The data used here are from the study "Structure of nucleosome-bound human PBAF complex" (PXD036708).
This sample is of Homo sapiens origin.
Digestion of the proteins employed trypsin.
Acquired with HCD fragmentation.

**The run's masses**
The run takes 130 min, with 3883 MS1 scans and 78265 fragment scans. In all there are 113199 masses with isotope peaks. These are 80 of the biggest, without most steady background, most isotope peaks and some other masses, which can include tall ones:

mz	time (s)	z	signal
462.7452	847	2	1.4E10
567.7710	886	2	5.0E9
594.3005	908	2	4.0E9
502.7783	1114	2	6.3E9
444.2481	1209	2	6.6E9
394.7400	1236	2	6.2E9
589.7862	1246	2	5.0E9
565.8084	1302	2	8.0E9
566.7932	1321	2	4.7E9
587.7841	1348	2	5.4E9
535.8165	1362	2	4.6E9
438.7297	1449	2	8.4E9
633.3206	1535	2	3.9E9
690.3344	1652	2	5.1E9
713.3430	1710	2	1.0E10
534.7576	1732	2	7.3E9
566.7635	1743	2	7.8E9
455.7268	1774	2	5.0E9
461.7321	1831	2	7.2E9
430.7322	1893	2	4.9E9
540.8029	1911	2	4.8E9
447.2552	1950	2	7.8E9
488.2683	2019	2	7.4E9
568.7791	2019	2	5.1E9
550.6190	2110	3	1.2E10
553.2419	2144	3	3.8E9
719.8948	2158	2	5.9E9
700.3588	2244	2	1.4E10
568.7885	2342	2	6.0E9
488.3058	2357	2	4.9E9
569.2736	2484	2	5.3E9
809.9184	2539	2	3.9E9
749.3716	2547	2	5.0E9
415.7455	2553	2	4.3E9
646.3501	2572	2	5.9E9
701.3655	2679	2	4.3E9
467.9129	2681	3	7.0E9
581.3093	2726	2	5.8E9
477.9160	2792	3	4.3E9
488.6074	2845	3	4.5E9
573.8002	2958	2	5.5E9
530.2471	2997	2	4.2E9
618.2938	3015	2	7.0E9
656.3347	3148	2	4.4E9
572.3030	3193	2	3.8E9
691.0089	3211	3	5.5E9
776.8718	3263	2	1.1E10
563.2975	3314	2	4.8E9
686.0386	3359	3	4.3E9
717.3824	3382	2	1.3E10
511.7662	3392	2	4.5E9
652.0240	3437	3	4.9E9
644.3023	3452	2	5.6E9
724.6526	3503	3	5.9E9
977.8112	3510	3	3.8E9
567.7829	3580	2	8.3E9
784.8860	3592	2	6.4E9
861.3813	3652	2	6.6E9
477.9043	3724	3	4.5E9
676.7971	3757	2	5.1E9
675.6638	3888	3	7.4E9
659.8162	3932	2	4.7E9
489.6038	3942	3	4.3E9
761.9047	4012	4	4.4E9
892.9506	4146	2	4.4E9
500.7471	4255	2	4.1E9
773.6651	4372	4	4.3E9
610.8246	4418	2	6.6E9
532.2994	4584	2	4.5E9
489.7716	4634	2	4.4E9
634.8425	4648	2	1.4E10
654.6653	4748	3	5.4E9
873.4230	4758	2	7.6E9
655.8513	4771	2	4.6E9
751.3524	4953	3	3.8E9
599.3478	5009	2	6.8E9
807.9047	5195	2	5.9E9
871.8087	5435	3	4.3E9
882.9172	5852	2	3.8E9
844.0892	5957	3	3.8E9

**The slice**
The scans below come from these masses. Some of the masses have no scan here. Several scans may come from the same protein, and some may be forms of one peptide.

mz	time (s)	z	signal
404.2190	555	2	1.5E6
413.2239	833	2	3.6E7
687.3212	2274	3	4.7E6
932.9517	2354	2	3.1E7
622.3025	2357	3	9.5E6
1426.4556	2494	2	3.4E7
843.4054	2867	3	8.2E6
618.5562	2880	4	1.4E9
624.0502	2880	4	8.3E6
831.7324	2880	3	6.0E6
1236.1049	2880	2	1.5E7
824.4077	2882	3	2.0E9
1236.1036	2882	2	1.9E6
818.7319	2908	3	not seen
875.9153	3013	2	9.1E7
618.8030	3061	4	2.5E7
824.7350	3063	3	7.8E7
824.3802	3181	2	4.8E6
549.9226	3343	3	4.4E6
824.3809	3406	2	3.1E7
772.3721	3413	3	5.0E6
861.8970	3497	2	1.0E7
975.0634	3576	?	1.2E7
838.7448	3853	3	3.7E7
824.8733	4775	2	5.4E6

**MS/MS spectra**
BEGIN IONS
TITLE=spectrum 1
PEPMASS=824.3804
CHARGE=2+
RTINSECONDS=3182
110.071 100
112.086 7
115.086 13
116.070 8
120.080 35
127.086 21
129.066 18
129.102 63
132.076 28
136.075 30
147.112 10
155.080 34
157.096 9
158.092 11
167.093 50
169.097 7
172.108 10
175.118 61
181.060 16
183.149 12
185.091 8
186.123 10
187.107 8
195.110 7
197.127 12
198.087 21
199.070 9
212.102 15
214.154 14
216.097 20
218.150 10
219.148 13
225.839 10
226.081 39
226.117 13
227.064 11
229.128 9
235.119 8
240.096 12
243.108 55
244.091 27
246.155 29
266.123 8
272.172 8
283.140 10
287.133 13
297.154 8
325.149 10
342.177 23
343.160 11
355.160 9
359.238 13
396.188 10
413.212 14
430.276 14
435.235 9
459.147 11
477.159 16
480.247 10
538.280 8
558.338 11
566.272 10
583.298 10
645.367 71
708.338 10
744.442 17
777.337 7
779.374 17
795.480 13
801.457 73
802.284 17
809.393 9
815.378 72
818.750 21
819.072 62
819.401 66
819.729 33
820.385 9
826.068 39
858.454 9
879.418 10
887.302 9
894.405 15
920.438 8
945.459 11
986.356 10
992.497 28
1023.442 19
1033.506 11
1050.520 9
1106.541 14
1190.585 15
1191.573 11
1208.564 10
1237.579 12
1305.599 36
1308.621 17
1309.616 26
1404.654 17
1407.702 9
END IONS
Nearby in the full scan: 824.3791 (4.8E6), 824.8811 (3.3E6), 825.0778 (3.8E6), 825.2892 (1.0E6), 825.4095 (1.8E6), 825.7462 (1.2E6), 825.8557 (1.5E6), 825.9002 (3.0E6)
First choice: QDVDD[-18.0106]EYGVSQALAR (confidence 50%); alternatively QDVDDE[-18.0106]YGVSQALAR (confidence 35%)
Peak annotations for the first candidate:
112.086	imm(R-NH3)
136.075	imm(Y)
158.092	y1-NH3+
175.118	y1+
216.097	a2+
226.081	b2-H2O+
227.064	b2-NH3+
229.128	y2-NH3+
244.091	b2+
246.155	y2+
287.133	SQA internal
325.149	b3-H2O+
343.160	b3+
359.238	y3+
430.276	y4+
538.280	y10-H2O++
558.338	y5+
645.367	y6+
744.442	y7+
801.457	y8+
815.378	p-H2O++
887.302	b8-NH3+
986.356	b9-NH3+
1190.585	y11+
1305.599	y12+
1404.654	y13+

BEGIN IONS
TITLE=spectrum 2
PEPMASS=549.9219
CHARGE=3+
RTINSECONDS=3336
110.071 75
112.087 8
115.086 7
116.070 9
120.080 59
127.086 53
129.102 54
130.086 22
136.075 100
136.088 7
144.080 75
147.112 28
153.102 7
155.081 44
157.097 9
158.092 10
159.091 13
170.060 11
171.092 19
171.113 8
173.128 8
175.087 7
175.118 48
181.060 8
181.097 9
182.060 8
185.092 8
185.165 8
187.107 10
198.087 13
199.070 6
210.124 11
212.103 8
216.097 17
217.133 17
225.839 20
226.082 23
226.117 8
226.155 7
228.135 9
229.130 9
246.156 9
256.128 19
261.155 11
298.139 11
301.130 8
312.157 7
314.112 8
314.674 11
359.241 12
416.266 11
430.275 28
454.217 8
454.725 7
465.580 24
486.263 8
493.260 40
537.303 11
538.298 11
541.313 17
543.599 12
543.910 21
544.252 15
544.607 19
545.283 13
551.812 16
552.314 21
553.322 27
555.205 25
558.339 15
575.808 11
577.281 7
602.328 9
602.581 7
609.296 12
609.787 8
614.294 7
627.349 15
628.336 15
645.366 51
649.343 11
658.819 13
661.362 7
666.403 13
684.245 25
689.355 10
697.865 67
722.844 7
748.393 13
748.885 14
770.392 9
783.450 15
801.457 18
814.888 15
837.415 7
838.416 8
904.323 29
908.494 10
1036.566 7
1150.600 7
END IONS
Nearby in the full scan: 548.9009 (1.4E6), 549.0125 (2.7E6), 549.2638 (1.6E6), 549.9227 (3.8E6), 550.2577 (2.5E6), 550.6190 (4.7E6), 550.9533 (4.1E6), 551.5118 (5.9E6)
First choice: QD[-18.0106]VDDEYGVSQALAR (confidence 25%); alternatively QDVD[-18.0106]DEYGVSQALAR (confidence 25%); alternatively QDVDD[-18.0106]EYGVSQALAR (confidence 25%); alternatively QDVDDE[-18.0106]YGVSQALAR (confidence 10%)
Peak annotations for the first candidate:
112.087	imm(R-NH3)
136.075	imm(Y)
158.092	y1-NH3+
175.118	y1+
198.087	a2+
226.082	b2+
229.130	y2-NH3+
246.156	y2+
314.674	y6-NH3++
359.241	y3+
430.275	y4+
541.313	y5-NH3+
544.252	p-NH3+++
555.205	b5+
558.339	y5+
627.349	y6-H2O+
628.336	y6-NH3+
645.366	y6+
684.245	b6+
783.450	y8-H2O+
801.457	y8+
904.323	b8+

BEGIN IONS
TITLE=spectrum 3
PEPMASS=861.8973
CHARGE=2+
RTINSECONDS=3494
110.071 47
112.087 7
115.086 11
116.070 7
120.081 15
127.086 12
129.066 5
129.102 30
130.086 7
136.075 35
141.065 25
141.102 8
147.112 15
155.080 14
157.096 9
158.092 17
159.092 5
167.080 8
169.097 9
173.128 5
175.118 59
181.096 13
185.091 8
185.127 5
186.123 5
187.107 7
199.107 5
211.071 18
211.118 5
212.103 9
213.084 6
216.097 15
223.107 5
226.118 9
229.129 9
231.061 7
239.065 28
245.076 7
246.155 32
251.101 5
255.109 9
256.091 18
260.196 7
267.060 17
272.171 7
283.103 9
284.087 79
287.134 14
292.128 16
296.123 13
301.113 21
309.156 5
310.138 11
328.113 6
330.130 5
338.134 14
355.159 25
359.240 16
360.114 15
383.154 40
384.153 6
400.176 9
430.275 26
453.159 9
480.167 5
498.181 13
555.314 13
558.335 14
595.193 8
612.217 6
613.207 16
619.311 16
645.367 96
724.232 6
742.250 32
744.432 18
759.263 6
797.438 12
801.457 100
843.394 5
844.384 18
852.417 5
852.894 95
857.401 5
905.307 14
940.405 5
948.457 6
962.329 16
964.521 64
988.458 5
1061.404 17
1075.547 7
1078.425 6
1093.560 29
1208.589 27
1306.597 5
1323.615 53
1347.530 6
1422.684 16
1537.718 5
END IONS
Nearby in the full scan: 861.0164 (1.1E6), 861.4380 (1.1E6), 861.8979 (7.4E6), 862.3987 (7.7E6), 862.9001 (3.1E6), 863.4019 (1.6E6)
First choice: QD[+57.0215]VDDEYGVSQALAR (confidence 85%)
Peak annotations:
112.087	imm(R-NH3)
129.102	GV-CO internal
136.075	imm(Y)
157.096	GV internal
158.092	y1-NH3+
169.097	VS-H2O internal
175.118	y1+
185.127	AL internal
187.107	VS internal
216.097	SQ internal
229.129	y2-NH3+
231.061	DD internal
245.076	DE internal
246.155	y2+
283.103	b2-H2O+
284.087	b2-NH3+
287.134	SQA internal
301.113	b2+
330.130	VDD internal
359.240	y3+
383.154	b3-NH3+
430.275	y4+
498.181	b4-NH3+
558.335	y5+
613.207	b5-NH3+
645.367	y6+
742.250	b6-NH3+
744.432	y7+
801.457	y8+
852.894	p-H2O++
905.307	b7-NH3+
962.329	b8-NH3+
964.521	y9+
1061.404	b9-NH3+
1075.547	y10-H2O+
1078.425	b9+
1093.560	y10+
1208.589	y11+
1306.597	y12-NH3+
1323.615	y12+
1347.530	b12-NH3+
1422.684	y13+

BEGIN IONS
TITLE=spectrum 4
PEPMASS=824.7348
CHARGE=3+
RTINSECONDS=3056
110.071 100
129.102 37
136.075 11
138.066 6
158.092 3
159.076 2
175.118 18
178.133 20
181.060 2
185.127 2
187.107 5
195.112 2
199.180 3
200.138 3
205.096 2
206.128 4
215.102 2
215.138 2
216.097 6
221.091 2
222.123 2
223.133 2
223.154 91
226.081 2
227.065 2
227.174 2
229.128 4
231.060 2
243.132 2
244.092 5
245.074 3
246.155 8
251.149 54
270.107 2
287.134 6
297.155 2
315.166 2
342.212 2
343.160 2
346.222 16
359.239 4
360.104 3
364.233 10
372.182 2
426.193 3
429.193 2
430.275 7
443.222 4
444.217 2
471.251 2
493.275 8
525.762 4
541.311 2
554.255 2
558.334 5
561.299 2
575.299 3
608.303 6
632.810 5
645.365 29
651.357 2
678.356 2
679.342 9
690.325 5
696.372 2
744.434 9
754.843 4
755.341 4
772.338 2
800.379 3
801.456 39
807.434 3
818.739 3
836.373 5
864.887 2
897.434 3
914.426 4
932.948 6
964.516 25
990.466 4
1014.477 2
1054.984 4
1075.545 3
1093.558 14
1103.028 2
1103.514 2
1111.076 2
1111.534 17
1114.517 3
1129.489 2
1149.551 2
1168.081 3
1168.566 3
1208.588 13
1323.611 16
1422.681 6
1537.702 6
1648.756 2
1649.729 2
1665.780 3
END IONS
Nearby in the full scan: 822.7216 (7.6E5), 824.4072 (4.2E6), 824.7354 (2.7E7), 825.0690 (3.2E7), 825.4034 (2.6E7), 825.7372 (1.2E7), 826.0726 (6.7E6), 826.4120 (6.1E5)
Against scan 3, this peptide measures about 749.40 Da heavier. Recurring here: that scan's y6+, y7+, y8+, y9+, y10+, y11+, y12+ and y13+.
First choice: HIIEN[+0.9840]AKQDVDDEYGVSQALAR (confidence 99%)
Peak annotations:
110.071	imm(H)
136.075	imm(Y)
158.092	y1-NH3+
175.118	y1+
185.127	AL internal
187.107	VS internal
199.180	II-CO internal
200.138	AK internal
215.102	DV internal
215.138	IE-CO internal
216.097	SQ internal
221.091	YG internal
223.154	a2+
227.065	EN[+0.9840]-H2O internal
227.174	II internal
229.128	y2-NH3+
231.060	DD internal
243.132	IE internal
244.092	QD internal
245.074	EN[+0.9840] internal
246.155	y2+
251.149	b2+
287.134	SQA internal
315.166	N[+0.9840]AK internal
342.212	y3-NH3+
343.160	QDV internal
346.222	b3-H2O+
359.239	y3+
360.104	DDE internal
364.233	b3+
429.193	IEN[+0.9840]A internal
430.275	y4+
443.222	N[+0.9840]AKQ internal
471.251	KQDV internal
493.275	b4+
525.762	b9++
541.311	y5-NH3+
558.334	y5+
575.299	b10++
608.303	b5+
632.810	b11++
645.365	y6+
679.342	b6+
690.325	b12++
744.434	y7+
754.843	b13++
755.341	b13++ 13C
801.456	y8+
807.434	b7+
818.739	p-H2O+++
836.373	b14++
864.887	b15++
897.434	y16++
914.426	b16++
932.948	y17++
964.516	y9+
990.466	y18++
1054.984	y19++
1075.545	y10-H2O+
1093.558	y10+
1111.534	y20++
1149.551	b21++
1168.081	y21++
1208.588	y11+
1323.611	y12+
1422.681	y13+
1537.702	y14+
1648.756	y15-NH3+
1665.780	y15+

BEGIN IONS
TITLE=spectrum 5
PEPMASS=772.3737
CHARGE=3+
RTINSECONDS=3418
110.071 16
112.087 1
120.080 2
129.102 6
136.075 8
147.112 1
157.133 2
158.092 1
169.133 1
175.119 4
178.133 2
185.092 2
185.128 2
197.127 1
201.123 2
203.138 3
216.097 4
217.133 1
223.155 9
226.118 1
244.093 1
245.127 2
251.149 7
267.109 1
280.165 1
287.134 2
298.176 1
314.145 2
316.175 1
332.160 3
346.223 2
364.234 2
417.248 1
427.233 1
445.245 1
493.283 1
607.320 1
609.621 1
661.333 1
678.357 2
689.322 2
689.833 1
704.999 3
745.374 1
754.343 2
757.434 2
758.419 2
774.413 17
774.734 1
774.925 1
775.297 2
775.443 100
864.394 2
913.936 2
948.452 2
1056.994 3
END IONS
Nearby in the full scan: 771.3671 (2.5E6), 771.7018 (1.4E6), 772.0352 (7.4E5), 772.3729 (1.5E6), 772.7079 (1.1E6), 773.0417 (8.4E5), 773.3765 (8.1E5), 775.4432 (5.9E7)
First choice: HIIENAKQDVDDEYGVSQALA (confidence 99%)
Peak annotations:
110.071	imm(H)
136.075	imm(Y)
185.128	y2-H2O+
203.138	y2+
223.155	a2+
251.149	b2+
287.134	SQA internal
346.223	b3-H2O+
364.234	b3+
607.320	b5+
661.333	b6-NH3+
678.357	b6+
689.833	b12++
864.394	b15++
913.936	b16++
1056.994	b19++

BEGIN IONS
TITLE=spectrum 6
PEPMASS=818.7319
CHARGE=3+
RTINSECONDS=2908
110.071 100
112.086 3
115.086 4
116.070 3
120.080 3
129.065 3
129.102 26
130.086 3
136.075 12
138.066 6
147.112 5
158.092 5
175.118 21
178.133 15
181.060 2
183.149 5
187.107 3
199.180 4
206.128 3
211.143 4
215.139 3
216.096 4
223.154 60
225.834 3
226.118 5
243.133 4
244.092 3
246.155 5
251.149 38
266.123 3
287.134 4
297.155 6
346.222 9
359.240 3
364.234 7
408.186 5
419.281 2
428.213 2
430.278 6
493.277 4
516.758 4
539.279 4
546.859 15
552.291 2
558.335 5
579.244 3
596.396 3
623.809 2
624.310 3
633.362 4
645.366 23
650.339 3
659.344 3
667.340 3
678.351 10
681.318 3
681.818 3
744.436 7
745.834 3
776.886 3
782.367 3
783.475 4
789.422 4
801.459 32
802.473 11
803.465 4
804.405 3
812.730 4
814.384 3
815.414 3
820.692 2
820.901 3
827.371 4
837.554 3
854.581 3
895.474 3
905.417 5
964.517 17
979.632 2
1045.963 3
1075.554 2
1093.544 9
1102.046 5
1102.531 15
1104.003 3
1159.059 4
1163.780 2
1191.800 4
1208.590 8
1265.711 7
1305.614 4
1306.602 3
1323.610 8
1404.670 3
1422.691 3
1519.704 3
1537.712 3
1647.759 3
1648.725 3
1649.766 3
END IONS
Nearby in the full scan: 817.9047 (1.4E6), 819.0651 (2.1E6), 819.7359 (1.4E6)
First choice: HIIEN[-17.0265]AKQDVDDEYGVSQALAR (confidence 50%); alternatively HIIENAKQ[-17.0265]DVDDEYGVSQALAR (confidence 25%)
Peak annotations for the first candidate:
110.071	imm(H)
112.086	imm(R-NH3)
136.075	imm(Y)
158.092	y1-NH3+
175.118	y1+
187.107	VS internal
215.139	IE-CO internal
216.096	SQ internal
223.154	a2+
243.133	IE internal
244.092	QD internal
246.155	y2+
251.149	b2+
287.134	b5-NH3++
297.155	N[-17.0265]AK internal
346.222	b3-H2O+
359.240	y3+
364.234	b3+
430.278	y4+
493.277	b4+
516.758	b9++
558.335	y5+
623.809	b11++
624.310	b11++ 13C
645.366	y6+
681.318	b12++
681.818	b12++ 13C
744.436	y7+
745.834	b13++
789.422	b7+
801.459	y8+
812.730	p-H2O+++
827.371	b14++
905.417	b16++
964.517	y9+
1075.554	y10-H2O+
1102.531	y20++
1159.059	y21++
1208.590	y11+
1305.614	y12-H2O+
1306.602	y12-NH3+
1323.610	y12+
1404.670	y13-H2O+
1422.691	y13+
1519.704	y14-H2O+
1537.712	y14+
1647.759	y15-H2O+
1648.725	y15-NH3+

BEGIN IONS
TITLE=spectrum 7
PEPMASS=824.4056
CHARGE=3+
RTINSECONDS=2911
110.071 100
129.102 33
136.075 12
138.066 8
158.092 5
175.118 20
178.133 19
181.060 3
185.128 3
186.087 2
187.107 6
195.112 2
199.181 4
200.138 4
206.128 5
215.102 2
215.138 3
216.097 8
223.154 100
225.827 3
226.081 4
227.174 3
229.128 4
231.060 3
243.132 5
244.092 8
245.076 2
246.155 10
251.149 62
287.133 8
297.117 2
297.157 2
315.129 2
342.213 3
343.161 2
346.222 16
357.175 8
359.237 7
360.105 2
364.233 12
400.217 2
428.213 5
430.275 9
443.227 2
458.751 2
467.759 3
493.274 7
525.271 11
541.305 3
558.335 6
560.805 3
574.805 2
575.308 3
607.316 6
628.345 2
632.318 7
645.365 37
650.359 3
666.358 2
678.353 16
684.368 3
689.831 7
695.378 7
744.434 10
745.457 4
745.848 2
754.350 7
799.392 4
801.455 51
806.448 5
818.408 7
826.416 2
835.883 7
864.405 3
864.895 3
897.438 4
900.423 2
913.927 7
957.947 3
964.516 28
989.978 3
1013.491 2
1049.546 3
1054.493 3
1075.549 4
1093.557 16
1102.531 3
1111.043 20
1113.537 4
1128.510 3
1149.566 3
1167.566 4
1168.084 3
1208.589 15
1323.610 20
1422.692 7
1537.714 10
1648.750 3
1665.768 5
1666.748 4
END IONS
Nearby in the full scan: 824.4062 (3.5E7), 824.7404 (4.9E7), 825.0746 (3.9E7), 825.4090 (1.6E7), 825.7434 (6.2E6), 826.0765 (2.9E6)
Against scan 4, the neutral mass is about 0.99 Da lighter. Shared peaks include scan 4's y9+, y10+, y11+, y12+, y13+, y14+, y15+ and y16++. Moved by the same mass, divided by the ion's charge: scan 4's b5+ to 607.316, b6+ to 678.353, b7+ to 806.448, b9++ to 525.271, b10++ to 574.805.
First choice: HIIENAKQDVDDEYGVSQALAR (confidence 99%)
Peak annotations:
110.071	imm(H)
136.075	imm(Y)
158.092	y1-NH3+
175.118	y1+
185.128	AL internal
186.087	NA internal
187.107	VS internal
199.181	II-CO internal
200.138	AK internal
215.102	DV internal
215.138	IE-CO internal
216.097	SQ internal
223.154	a2+
226.081	EN-H2O internal
227.174	II internal
229.128	y2-NH3+
231.060	DD internal
243.132	IE internal
244.092	EN internal
245.076	DE internal
246.155	y2+
251.149	b2+
287.133	SQA internal
297.117	ENA-H2O internal
315.129	ENA internal
342.213	y3-NH3+
343.161	QDV internal
346.222	b3-H2O+
357.175	IEN internal
359.237	y3+
360.105	DDE internal
364.233	b3+
400.217	SQAL internal
428.213	IENA internal
430.275	y4+
443.227	ENAK internal
458.751	b8-H2O++
467.759	b8++
493.274	b4+
525.271	b9++
541.305	y5-NH3+
558.335	y5+
574.805	b10++
575.308	b10++ 13C
607.316	b5+
628.345	y6-NH3+
632.318	b11++
645.365	y6+
650.359	a6+
678.353	b6+
689.831	b12++
744.434	y7+
754.350	b13++
801.455	y8+
806.448	b7+
818.408	p-H2O+++
835.883	b14++
897.438	y16++
913.927	b16++
964.516	y9+
989.978	y18++
1054.493	y19++
1075.549	y10-H2O+
1093.557	y10+
1102.531	y20-NH3++
1111.043	y20++
1113.537	b20++
1167.566	y21++
1208.589	y11+
1323.610	y12+
1422.692	y13+
1537.714	y14+
1648.750	y15-NH3+
1665.768	y15+

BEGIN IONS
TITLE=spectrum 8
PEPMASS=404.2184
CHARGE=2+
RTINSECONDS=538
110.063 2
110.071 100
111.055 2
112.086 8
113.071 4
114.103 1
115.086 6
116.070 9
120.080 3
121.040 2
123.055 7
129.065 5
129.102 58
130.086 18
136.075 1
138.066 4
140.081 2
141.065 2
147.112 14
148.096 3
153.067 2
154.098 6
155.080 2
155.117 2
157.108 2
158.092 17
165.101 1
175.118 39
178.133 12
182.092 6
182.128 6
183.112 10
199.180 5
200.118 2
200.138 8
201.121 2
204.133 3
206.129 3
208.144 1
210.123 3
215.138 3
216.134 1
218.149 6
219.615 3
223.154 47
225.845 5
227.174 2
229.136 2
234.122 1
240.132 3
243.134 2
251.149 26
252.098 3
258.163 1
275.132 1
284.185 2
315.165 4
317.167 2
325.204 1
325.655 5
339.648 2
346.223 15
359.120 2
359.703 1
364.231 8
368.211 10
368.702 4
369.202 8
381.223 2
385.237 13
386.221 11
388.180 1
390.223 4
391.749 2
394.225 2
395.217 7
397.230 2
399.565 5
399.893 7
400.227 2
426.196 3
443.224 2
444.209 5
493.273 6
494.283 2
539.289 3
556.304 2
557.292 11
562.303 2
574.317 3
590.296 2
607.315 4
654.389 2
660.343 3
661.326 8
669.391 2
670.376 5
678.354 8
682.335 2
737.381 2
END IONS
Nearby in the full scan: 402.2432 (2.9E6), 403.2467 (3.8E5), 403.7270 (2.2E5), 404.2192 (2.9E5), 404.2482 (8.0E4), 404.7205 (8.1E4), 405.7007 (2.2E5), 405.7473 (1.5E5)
Against scan 7, this peptide measures about 1663.77 Da lighter. Shared peaks include that scan's b2+, b3+ and b4+.
First choice: HIIEN[-17.0265]AK (confidence 75%)
Peak annotations:
110.071	imm(H)
129.102	y1-H2O+
130.086	y1-NH3+
147.112	y1+
199.180	II-CO internal
200.138	y2-H2O+
201.121	y2-NH3+
215.138	IE-CO internal
218.149	y2+
223.154	a2+
227.174	II internal
243.134	IE internal
251.149	b2+
315.165	y3+
346.223	b3-H2O+
364.231	b3+
395.217	p-H2O++
426.196	y4-H2O+
444.209	y4+
493.273	b4+
539.289	y5-H2O+
557.292	y5+
590.296	b5+
661.326	b6+
670.376	y6+

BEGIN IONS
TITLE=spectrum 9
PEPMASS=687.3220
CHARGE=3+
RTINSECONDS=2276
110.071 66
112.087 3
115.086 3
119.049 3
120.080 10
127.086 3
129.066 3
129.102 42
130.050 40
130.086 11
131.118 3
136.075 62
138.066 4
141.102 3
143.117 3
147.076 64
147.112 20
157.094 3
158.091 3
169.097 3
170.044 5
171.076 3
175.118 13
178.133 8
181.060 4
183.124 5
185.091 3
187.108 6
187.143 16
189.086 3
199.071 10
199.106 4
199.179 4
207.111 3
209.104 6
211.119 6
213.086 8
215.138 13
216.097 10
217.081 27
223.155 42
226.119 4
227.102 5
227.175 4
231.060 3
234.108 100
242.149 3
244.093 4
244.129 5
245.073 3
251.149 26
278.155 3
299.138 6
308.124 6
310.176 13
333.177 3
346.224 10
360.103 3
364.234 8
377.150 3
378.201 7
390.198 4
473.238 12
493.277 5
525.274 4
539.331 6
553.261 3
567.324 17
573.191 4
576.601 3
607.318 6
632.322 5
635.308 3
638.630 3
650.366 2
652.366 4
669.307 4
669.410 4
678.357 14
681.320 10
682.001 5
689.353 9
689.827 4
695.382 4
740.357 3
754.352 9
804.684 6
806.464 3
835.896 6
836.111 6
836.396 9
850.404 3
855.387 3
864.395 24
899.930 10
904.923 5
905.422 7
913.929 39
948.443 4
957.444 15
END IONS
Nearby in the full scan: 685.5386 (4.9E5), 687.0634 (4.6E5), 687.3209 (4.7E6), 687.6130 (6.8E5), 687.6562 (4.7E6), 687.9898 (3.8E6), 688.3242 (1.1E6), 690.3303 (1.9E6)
Compared with scan 5, this peptide measures about 255.16 Da lighter. Recurring here: that scan's b2+, b3+, b5+, b6+, b12++, b15++ and b16++.
First choice: HIIENAKQDVDDEYGVSQ (confidence 99%)
Peak annotations:
110.071	imm(H)
129.066	y1-H2O+
130.050	y1-NH3+
136.075	imm(Y)
147.076	y1+
169.097	VS-H2O internal
187.108	VS internal
199.179	II-CO internal
216.097	y2-H2O+
217.081	y2-NH3+
223.155	a2+
226.119	GVS-H2O internal
227.175	II internal
231.060	DD internal
234.108	y2+
244.093	EN internal
244.129	GVS internal
251.149	b2+
333.177	y3+
346.224	b3-H2O+
360.103	DDE internal
364.234	b3+
390.198	y4+
493.277	b4+
525.274	b9++
553.261	y5+
607.318	b5+
632.322	b11++
650.366	a6+
678.357	b6+
681.320	p-H2O+++
689.827	b12++
754.352	b13++
855.387	b15-H2O++
864.395	b15++
904.923	b16-H2O++
905.422	b16-H2O++ 13C
913.929	b16++
948.443	b17-H2O++
957.444	b17++

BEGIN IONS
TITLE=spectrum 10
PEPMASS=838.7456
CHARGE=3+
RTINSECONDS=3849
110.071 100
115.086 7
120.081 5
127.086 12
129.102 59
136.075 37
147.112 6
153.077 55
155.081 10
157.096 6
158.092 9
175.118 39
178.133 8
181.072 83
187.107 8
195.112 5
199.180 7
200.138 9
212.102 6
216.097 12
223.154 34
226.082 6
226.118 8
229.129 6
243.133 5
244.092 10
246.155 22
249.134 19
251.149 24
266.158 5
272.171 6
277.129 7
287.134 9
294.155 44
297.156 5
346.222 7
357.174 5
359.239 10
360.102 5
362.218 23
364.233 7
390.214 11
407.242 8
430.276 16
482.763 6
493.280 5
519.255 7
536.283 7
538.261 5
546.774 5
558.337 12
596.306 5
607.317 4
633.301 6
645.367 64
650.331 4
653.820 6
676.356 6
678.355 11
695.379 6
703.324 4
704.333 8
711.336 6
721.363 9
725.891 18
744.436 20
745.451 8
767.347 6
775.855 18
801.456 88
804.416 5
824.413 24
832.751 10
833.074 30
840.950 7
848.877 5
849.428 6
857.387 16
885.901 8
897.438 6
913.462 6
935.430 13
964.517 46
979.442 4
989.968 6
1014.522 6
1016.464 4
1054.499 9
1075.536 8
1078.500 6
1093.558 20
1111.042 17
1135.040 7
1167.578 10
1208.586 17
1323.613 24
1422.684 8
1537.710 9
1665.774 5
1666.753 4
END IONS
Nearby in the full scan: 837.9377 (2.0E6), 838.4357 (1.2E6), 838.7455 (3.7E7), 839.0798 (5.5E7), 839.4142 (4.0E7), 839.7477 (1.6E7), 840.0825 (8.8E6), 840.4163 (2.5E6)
Relative to scan 7, this peptide measures about 43.02 Da heavier. Recurring here: that scan's y13+, y14+, y15+, y16++, y18++, y19++, y20++ and y21++. Shifted by that mass, divided by the ion's charge: scan 7's b3+ to 407.242, b4+ to 536.283, b5+ to 650.331, b6+ to 721.363, b9++ to 546.774.
First choice: [+43.0058]-HIIENAKQDVDDEYGVSQALAR (confidence 65%)
Peak annotations:
110.071	imm(H)
129.102	GV-CO internal
136.075	imm(Y)
153.077	a1+
157.096	GV internal
158.092	y1-NH3+
175.118	y1+
181.072	b1+
187.107	VS internal
200.138	AK internal
216.097	SQ internal
226.082	EN-H2O internal
229.129	y2-NH3+
243.133	IE internal
244.092	EN internal
246.155	y2+
266.158	a2+
287.134	SQA internal
294.155	b2+
357.174	IEN internal
359.239	y3+
360.102	DDE internal
407.242	b3+
430.276	y4+
482.763	y9++
536.283	b4+
538.261	b9-NH3++
546.774	b9++
558.337	y5+
596.306	b10++
633.301	b5-NH3+
645.367	y6+
650.331	b5+
653.820	b11++
703.324	y13-NH3++
704.333	b6-NH3+
711.336	b12++
721.363	b6+
744.436	y7+
767.347	b13-NH3++
775.855	b13++
801.456	y8+
832.751	p-H2O+++
833.074	p-NH3+++
848.877	b14-NH3++
857.387	b14++
885.901	b15++
897.438	y16++
935.430	b16++
964.517	y9+
989.968	y18++
1054.499	y19++
1078.500	b19++
1093.558	y10+
1111.042	y20++
1135.040	b20++
1167.578	y21++
1208.586	y11+
1323.613	y12+
1422.684	y13+
1537.710	y14+
1665.774	y15+

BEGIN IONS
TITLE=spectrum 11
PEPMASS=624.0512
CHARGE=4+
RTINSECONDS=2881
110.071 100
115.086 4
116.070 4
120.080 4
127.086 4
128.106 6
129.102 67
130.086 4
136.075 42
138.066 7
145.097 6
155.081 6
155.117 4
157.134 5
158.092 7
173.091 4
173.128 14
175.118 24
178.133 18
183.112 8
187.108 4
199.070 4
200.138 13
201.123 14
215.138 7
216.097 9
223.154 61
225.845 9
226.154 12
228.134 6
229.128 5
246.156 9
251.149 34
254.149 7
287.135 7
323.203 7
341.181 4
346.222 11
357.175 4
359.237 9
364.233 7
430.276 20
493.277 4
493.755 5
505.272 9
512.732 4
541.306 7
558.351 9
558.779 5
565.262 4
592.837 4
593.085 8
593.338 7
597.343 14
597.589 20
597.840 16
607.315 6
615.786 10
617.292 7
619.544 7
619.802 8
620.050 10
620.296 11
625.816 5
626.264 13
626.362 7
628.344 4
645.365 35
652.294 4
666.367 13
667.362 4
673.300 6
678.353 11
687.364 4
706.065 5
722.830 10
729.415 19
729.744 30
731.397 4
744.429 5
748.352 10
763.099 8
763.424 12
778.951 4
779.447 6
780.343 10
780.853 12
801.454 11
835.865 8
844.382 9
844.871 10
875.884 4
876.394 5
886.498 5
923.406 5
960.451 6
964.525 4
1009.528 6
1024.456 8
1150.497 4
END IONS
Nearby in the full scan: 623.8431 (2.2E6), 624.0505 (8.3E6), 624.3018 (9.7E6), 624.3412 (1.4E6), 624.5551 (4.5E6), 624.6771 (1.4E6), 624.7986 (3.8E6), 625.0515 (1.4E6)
Against scan 7, this peptide measures about 21.98 Da heavier. Shared peaks include that scan's y1+, y2+, y3+, y4+, y6+, y7+, y8+ and y9+.
First choice: HIIENAKQDVDDEYGVSQALAR + a sodium ion in place of a proton (+21.982 Da) (site open) (confidence 90%)
Peak annotations:
110.071	imm(H)
136.075	imm(Y)
158.092	y1-NH3+
175.118	y1+
187.108	VS internal
200.138	AK internal
216.097	SQ internal
223.154	a2+
229.128	y2-NH3+
246.156	y2+
251.149	b2+
287.135	SQA internal
346.222	b3-H2O+
357.175	IEN internal
359.237	y3+
364.233	b3+
430.276	y4+
493.277	b4+
541.306	y5-NH3+
607.315	b5+
615.786	y11++
619.544	p-H2O++++
619.802	p-NH3++++
620.050	p-NH3++++ 13C
620.296	p-NH3++++ 13C2
628.344	y6-NH3+
645.365	y6+
673.300	y12++
678.353	b6+
722.830	y13++
744.429	y7+
748.352	y20+++
780.343	y14++
801.454	y8+
835.865	y15-NH3++
844.382	y15++
964.525	y9+

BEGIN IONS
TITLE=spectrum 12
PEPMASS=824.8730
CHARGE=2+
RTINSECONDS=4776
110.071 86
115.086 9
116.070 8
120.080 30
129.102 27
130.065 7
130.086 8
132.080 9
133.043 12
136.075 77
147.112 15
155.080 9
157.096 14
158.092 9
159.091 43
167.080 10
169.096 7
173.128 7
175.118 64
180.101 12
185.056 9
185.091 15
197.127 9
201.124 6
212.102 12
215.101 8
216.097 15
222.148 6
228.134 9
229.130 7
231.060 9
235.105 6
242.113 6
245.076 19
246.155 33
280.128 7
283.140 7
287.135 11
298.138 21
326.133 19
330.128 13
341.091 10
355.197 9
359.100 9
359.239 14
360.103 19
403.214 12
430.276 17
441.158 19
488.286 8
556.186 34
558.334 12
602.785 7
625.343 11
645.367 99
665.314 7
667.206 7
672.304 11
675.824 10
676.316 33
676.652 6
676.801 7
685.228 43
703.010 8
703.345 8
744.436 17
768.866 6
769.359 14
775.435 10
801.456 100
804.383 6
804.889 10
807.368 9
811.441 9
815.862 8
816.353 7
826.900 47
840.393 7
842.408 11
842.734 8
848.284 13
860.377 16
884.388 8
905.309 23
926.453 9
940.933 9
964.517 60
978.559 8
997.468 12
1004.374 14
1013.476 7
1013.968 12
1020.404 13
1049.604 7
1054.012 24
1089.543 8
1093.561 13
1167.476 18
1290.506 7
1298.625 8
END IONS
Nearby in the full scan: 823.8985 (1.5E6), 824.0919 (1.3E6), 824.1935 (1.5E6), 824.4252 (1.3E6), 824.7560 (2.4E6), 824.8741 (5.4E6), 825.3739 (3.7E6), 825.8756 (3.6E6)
Against scan 3, the neutral mass is about 74.05 Da lighter. The peaks in common include that scan's y3+, y4+, y5+, y6+, y7+, y8+, y9+ and y10+. Shifted by that mass: that scan's b9+ to 1004.374.
First choice: [-17.0265]-QDVDDEYGVSQALAR (confidence 99%)
Peak annotations:
129.102	GV-CO internal
136.075	imm(Y)
157.096	GV internal
158.092	y1-NH3+
175.118	y1+
215.101	DV internal
216.097	SQ internal
229.130	y2-NH3+
231.060	DD internal
245.076	DE internal
246.155	y2+
287.135	SQA internal
298.138	a3+
326.133	b3+
330.128	DVD internal
359.239	y3+
360.103	DDE internal
430.276	y4+
441.158	b4+
556.186	b5+
558.334	y5+
645.367	y6+
685.228	b6+
744.436	y7+
769.359	y14++
801.456	y8+
815.862	p-H2O++
816.353	p-NH3++
848.284	b7+
905.309	b8+
964.517	y9+
1004.374	b9+
1093.561	y10+
1290.506	b12+

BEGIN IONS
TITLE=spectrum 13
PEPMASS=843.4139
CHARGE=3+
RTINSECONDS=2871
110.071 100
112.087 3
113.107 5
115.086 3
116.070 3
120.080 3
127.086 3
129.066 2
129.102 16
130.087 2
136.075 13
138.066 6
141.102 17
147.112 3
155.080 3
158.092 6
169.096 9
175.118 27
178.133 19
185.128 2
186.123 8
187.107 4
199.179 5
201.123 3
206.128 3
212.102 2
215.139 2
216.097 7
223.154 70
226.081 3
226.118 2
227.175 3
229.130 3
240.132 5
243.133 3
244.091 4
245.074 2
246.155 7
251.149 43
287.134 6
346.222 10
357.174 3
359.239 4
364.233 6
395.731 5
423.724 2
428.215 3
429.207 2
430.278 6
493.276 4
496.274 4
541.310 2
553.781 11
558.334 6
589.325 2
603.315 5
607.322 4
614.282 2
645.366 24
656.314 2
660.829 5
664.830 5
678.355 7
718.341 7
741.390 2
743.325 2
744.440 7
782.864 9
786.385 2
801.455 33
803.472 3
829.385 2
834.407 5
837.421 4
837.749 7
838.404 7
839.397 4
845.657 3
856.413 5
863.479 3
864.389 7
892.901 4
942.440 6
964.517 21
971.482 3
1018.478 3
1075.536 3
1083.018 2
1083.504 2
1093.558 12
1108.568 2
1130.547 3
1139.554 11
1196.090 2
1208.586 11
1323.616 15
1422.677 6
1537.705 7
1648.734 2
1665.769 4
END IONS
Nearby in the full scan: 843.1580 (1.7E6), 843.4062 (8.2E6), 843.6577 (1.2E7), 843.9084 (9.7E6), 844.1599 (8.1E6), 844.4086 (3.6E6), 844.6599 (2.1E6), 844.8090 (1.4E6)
Against scan 7, this peptide measures about 57.02 Da heavier. The peaks in common include scan 7's y8+, y9+, y10+, y11+, y12+, y13+, y14+ and y15+. Moved by the same mass, divided by the ion's charge: scan 7's b7+ to 863.479, b8++ to 496.274, b9++ to 553.781, b10++ to 603.315, b11++ to 660.829.
First choice: HIIENAK[+57.0215]QDVDDEYGVSQALAR (confidence 90%)
Peak annotations:
110.071	imm(H)
112.087	imm(R-NH3)
136.075	imm(Y)
158.092	y1-NH3+
169.096	VS-H2O internal
175.118	y1+
185.128	AL internal
187.107	VS internal
199.179	II-CO internal
215.139	IE-CO internal
216.097	SQ internal
223.154	a2+
226.081	EN-H2O internal
227.175	II internal
229.130	y2-NH3+
243.133	IE internal
244.091	EN internal
246.155	y2+
251.149	b2+
287.134	SQA internal
346.222	b3-H2O+
357.174	IEN internal
359.239	y3+
364.233	b3+
423.724	b7-NH3++
428.215	IENA internal
429.207	K[+57.0215]QD internal
430.278	y4+
493.276	b4+
496.274	b8++
541.310	y5-NH3+
553.781	b9++
558.334	y5+
603.315	b10++
607.322	b5+
645.366	y6+
660.829	b11++
678.355	b6+
718.341	b12++
744.440	y7+
782.864	b13++
801.455	y8+
837.421	p-H2O+++
837.749	p-H2O+++ 13C
863.479	b7+
864.389	b14++
892.901	b15++
942.440	b16++
964.517	y9+
1018.478	y18++
1093.558	y10+
1130.547	y20-H2O++
1139.554	y20++
1196.090	y21++
1208.586	y11+
1323.616	y12+
1422.677	y13+
1537.705	y14+
1648.734	y15-NH3+
1665.769	y15+

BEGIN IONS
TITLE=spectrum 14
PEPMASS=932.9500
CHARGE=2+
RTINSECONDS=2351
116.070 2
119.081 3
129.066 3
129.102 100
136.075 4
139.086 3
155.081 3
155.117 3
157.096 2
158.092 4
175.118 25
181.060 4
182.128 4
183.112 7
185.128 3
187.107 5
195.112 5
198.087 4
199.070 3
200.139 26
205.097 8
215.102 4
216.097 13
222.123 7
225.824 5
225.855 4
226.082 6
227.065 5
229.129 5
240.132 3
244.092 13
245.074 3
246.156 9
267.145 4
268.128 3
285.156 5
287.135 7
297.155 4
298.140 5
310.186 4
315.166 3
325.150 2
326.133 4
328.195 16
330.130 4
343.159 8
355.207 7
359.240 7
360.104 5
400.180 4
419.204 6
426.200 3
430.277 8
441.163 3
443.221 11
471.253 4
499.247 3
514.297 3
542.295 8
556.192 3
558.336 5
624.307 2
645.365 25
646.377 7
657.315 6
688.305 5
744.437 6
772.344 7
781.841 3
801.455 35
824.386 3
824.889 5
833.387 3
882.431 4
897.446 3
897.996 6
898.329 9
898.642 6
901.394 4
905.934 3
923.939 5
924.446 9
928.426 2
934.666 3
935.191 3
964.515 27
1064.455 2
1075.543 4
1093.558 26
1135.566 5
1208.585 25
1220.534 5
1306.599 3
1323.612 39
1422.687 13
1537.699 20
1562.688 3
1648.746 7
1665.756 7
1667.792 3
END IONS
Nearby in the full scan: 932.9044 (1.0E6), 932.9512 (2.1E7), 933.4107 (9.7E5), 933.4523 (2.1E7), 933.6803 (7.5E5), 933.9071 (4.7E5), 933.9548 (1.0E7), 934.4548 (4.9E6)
Relative to scan 3, this peptide measures about 142.11 Da heavier. Shared peaks include that scan's y6+, y7+, y8+, y9+, y10+, y11+, y12+ and y13+. Shifted by that mass: that scan's b2+ to 443.221 (b4+ here), b9+ to 1220.534 (b11+ here).
First choice: AKQDVDDEYGVSQALAR (confidence 99%)
Peak annotations:
129.102	GV-CO internal
136.075	imm(Y)
157.096	GV internal
158.092	y1-NH3+
175.118	y1+
182.128	b2-H2O+
183.112	b2-NH3+
185.128	AL internal
187.107	VS internal
198.087	SQ-H2O internal
200.139	b2+
215.102	DV internal
216.097	SQ internal
227.065	DE-H2O internal
229.129	y2-NH3+
244.092	QD internal
245.074	DE internal
246.156	y2+
287.135	SQA internal
297.155	VSQ-H2O internal
310.186	b3-H2O+
315.166	VSQ internal
328.195	b3+
330.130	DVD internal
343.159	QDV internal
359.240	y3+
360.104	DDE internal
426.200	b4-NH3+
430.277	y4+
443.221	b4+
471.253	KQDV internal
514.297	a5+
542.295	b5+
558.336	y5+
645.365	y6+
657.315	b6+
744.437	y7+
772.344	b7+
801.455	y8+
824.386	y15-H2O++
824.889	y15-NH3++
833.387	y15++
897.446	y16++
901.394	b8+
923.939	p-H2O++
924.446	p-NH3++
964.515	y9+
1064.455	b9+
1075.543	y10-H2O+
1093.558	y10+
1208.585	y11+
1220.534	b11+
1306.599	y12-NH3+
1323.612	y12+
1422.687	y13+
1537.699	y14+
1648.746	y15-NH3+
1665.756	y15+

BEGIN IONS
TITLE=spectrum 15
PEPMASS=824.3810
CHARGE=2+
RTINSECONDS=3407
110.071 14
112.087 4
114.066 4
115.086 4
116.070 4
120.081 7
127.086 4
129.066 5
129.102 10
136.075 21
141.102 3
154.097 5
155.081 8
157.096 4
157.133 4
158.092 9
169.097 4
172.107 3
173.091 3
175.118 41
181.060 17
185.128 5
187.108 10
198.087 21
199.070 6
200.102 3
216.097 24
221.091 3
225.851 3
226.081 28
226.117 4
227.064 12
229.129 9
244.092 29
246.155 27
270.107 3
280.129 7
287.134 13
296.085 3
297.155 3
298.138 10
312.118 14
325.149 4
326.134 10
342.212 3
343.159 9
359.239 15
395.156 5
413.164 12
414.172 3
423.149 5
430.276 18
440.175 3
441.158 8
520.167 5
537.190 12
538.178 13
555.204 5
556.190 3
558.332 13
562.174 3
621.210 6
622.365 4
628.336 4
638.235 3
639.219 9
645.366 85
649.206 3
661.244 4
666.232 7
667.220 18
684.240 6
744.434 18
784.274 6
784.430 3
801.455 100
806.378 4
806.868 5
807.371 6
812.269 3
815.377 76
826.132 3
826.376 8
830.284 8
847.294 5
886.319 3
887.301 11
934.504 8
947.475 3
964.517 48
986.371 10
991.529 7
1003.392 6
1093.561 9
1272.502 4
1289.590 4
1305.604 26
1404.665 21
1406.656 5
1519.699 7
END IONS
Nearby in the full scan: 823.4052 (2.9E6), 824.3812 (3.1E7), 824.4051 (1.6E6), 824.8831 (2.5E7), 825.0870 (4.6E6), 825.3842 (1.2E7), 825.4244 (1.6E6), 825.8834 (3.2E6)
Compared with scan 3, the neutral mass is about 75.03 Da lighter. The peaks in common include scan 3's y3+, y4+, y5+, y6+, y7+, y8+, y9+ and y10+. Moved by the same mass: scan 3's b9+ to 1003.392.
First choice: QDVD[-18.0106]DEYGVSQALAR (confidence 55%); alternatively QDVDD[-18.0106]EYGVSQALAR (confidence 35%)
Peak annotations for the first candidate:
112.087	imm(R-NH3)
129.102	GV-CO internal
136.075	imm(Y)
157.096	GV internal
157.133	AL-CO internal
158.092	y1-NH3+
169.097	VS-H2O internal
172.107	QA-CO internal
175.118	y1+
185.128	AL internal
187.108	VS internal
200.102	QA internal
216.097	a2+
221.091	YG internal
226.081	b2-H2O+
227.064	b2-NH3+
229.129	y2-NH3+
244.092	b2+
246.155	y2+
287.134	SQA internal
312.118	DVD[-18.0106] internal
325.149	b3-H2O+
326.134	b3-NH3+
342.212	y3-NH3+
343.159	b3+
359.239	y3+
423.149	b4-NH3+
430.276	y4+
440.175	b4+
441.158	VD[-18.0106]DE internal
537.190	b5-H2O+
538.178	b5-NH3+
555.204	b5+
558.332	y5+
628.336	y6-NH3+
645.366	y6+
666.232	b6-H2O+
667.220	b6-NH3+
684.240	b6+
744.434	y7+
784.430	y8-NH3+
801.455	y8+
815.377	p-H2O++
830.284	b7-NH3+
886.319	b8-H2O+
887.301	b8-NH3+
964.517	y9+
986.371	b9-NH3+
1003.392	b9+
1093.561	y10+
1272.502	b12-NH3+
1305.604	y12+
1404.665	y13+
1519.699	y14+

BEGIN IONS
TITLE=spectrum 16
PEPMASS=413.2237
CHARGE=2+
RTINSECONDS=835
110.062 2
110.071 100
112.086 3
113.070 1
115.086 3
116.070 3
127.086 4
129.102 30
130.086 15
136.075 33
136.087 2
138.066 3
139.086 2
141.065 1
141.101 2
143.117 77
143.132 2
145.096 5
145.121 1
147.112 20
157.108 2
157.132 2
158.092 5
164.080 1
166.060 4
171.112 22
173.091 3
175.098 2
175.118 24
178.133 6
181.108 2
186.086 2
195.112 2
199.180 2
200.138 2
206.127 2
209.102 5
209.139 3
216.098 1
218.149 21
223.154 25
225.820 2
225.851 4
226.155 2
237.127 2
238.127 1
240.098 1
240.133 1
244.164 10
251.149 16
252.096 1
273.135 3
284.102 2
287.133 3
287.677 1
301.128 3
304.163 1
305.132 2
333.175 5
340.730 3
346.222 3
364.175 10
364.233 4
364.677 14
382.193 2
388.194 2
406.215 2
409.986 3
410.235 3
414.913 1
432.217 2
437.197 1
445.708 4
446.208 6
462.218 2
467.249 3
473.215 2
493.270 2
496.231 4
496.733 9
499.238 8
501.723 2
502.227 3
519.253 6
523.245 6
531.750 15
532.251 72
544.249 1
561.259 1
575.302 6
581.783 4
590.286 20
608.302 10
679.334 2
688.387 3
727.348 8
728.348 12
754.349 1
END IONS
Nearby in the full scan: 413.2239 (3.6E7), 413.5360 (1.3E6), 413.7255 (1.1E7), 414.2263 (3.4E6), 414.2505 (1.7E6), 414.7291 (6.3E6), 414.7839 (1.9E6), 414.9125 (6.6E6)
Compared with scan 4, the neutral mass is about 1646.75 Da lighter. Recurring here: scan 4's b2+, b3+, b4+, b5+ and b6+.
First choice: HIIEN[+0.9840]AK (confidence 99%)
Peak annotations:
110.071	imm(H)
129.102	y1-H2O+
130.086	y1-NH3+
147.112	y1+
200.138	y2-H2O+
218.149	y2+
223.154	a2+
251.149	b2+
333.175	y3+
346.222	b3-H2O+
364.233	b3+
462.218	y4+
493.270	b4+
575.302	y5+
590.286	b5-H2O+
608.302	b5+
679.334	b6+
688.387	y6+

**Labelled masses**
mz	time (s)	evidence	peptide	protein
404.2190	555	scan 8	HIIEN[-17.0265]AK (uncertain)	SMARCA4 (or a close relative), if the peptide is right
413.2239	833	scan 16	HIIEN[+0.9840]AK	SMARCA4 (or a close relative)
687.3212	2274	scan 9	HIIENAKQDVDDEYGVSQ	SMARCA4
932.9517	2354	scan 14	AKQDVDDEYGVSQALAR	SMARCA4
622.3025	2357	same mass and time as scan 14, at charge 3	AKQDVDDEYGVSQALAR	SMARCA4
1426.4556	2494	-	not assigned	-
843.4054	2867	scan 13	HIIENAK[+57.0215]QDVDDEYGVSQALAR	SMARCA4
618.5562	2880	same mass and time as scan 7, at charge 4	HIIENAKQDVDDEYGVSQALAR	SMARCA4
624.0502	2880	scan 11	HIIENAKQDVDDEYGVSQALAR with a sodium ion in place of a proton (+21.982 Da); the site is not settled	SMARCA4
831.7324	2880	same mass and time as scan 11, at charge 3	HIIENAKQDVDDEYGVSQALAR, carrying a sodium ion in place of a proton (+21.982 Da) at an undetermined site	SMARCA4
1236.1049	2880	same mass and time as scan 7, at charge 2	HIIENAKQDVDDEYGVSQALAR	SMARCA4
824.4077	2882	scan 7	HIIENAKQDVDDEYGVSQALAR	SMARCA4
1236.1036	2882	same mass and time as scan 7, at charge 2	HIIENAKQDVDDEYGVSQALAR	SMARCA4
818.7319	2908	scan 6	HIIEN[-17.0265]AKQDVDDEYGVSQALAR (only a guess)	SMARCA4, if the peptide is right
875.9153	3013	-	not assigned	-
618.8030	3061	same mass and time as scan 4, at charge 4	HIIEN[+0.9840]AKQDVDDEYGVSQALAR	SMARCA4
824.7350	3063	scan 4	HIIEN[+0.9840]AKQDVDDEYGVSQALAR	SMARCA4
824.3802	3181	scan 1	QDVDD[-18.0106]EYGVSQALAR (site uncertain)	SMARCA4
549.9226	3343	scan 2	QD[-18.0106]VDDEYGVSQALAR (site uncertain)	SMARCA4
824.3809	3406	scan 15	QDVD[-18.0106]DEYGVSQALAR (site uncertain)	SMARCA4
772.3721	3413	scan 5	HIIENAKQDVDDEYGVSQALA	SMARCA4
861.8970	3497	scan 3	QD[+57.0215]VDDEYGVSQALAR	SMARCA4
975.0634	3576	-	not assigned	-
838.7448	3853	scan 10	[+43.0058]-HIIENAKQDVDDEYGVSQALAR (uncertain)	SMARCA4, if the peptide is right
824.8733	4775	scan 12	[-17.0265]-QDVDDEYGVSQALAR	SMARCA4

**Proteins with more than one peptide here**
- Scans 1, 2, 3, 4, 5, 7, 9, 11, 12, 13, 14, 15 and 16: 6 peptides of SWI/SNF-related matrix-associated actin-dependent regulator of chromatin subfamily A member 4 (SMARCA4, P51532). These scans cover residues 705-726 of its 1647 residues. 1 of the peptides could also come from a close relative. Scans 6, 8 and 10 may belong here too.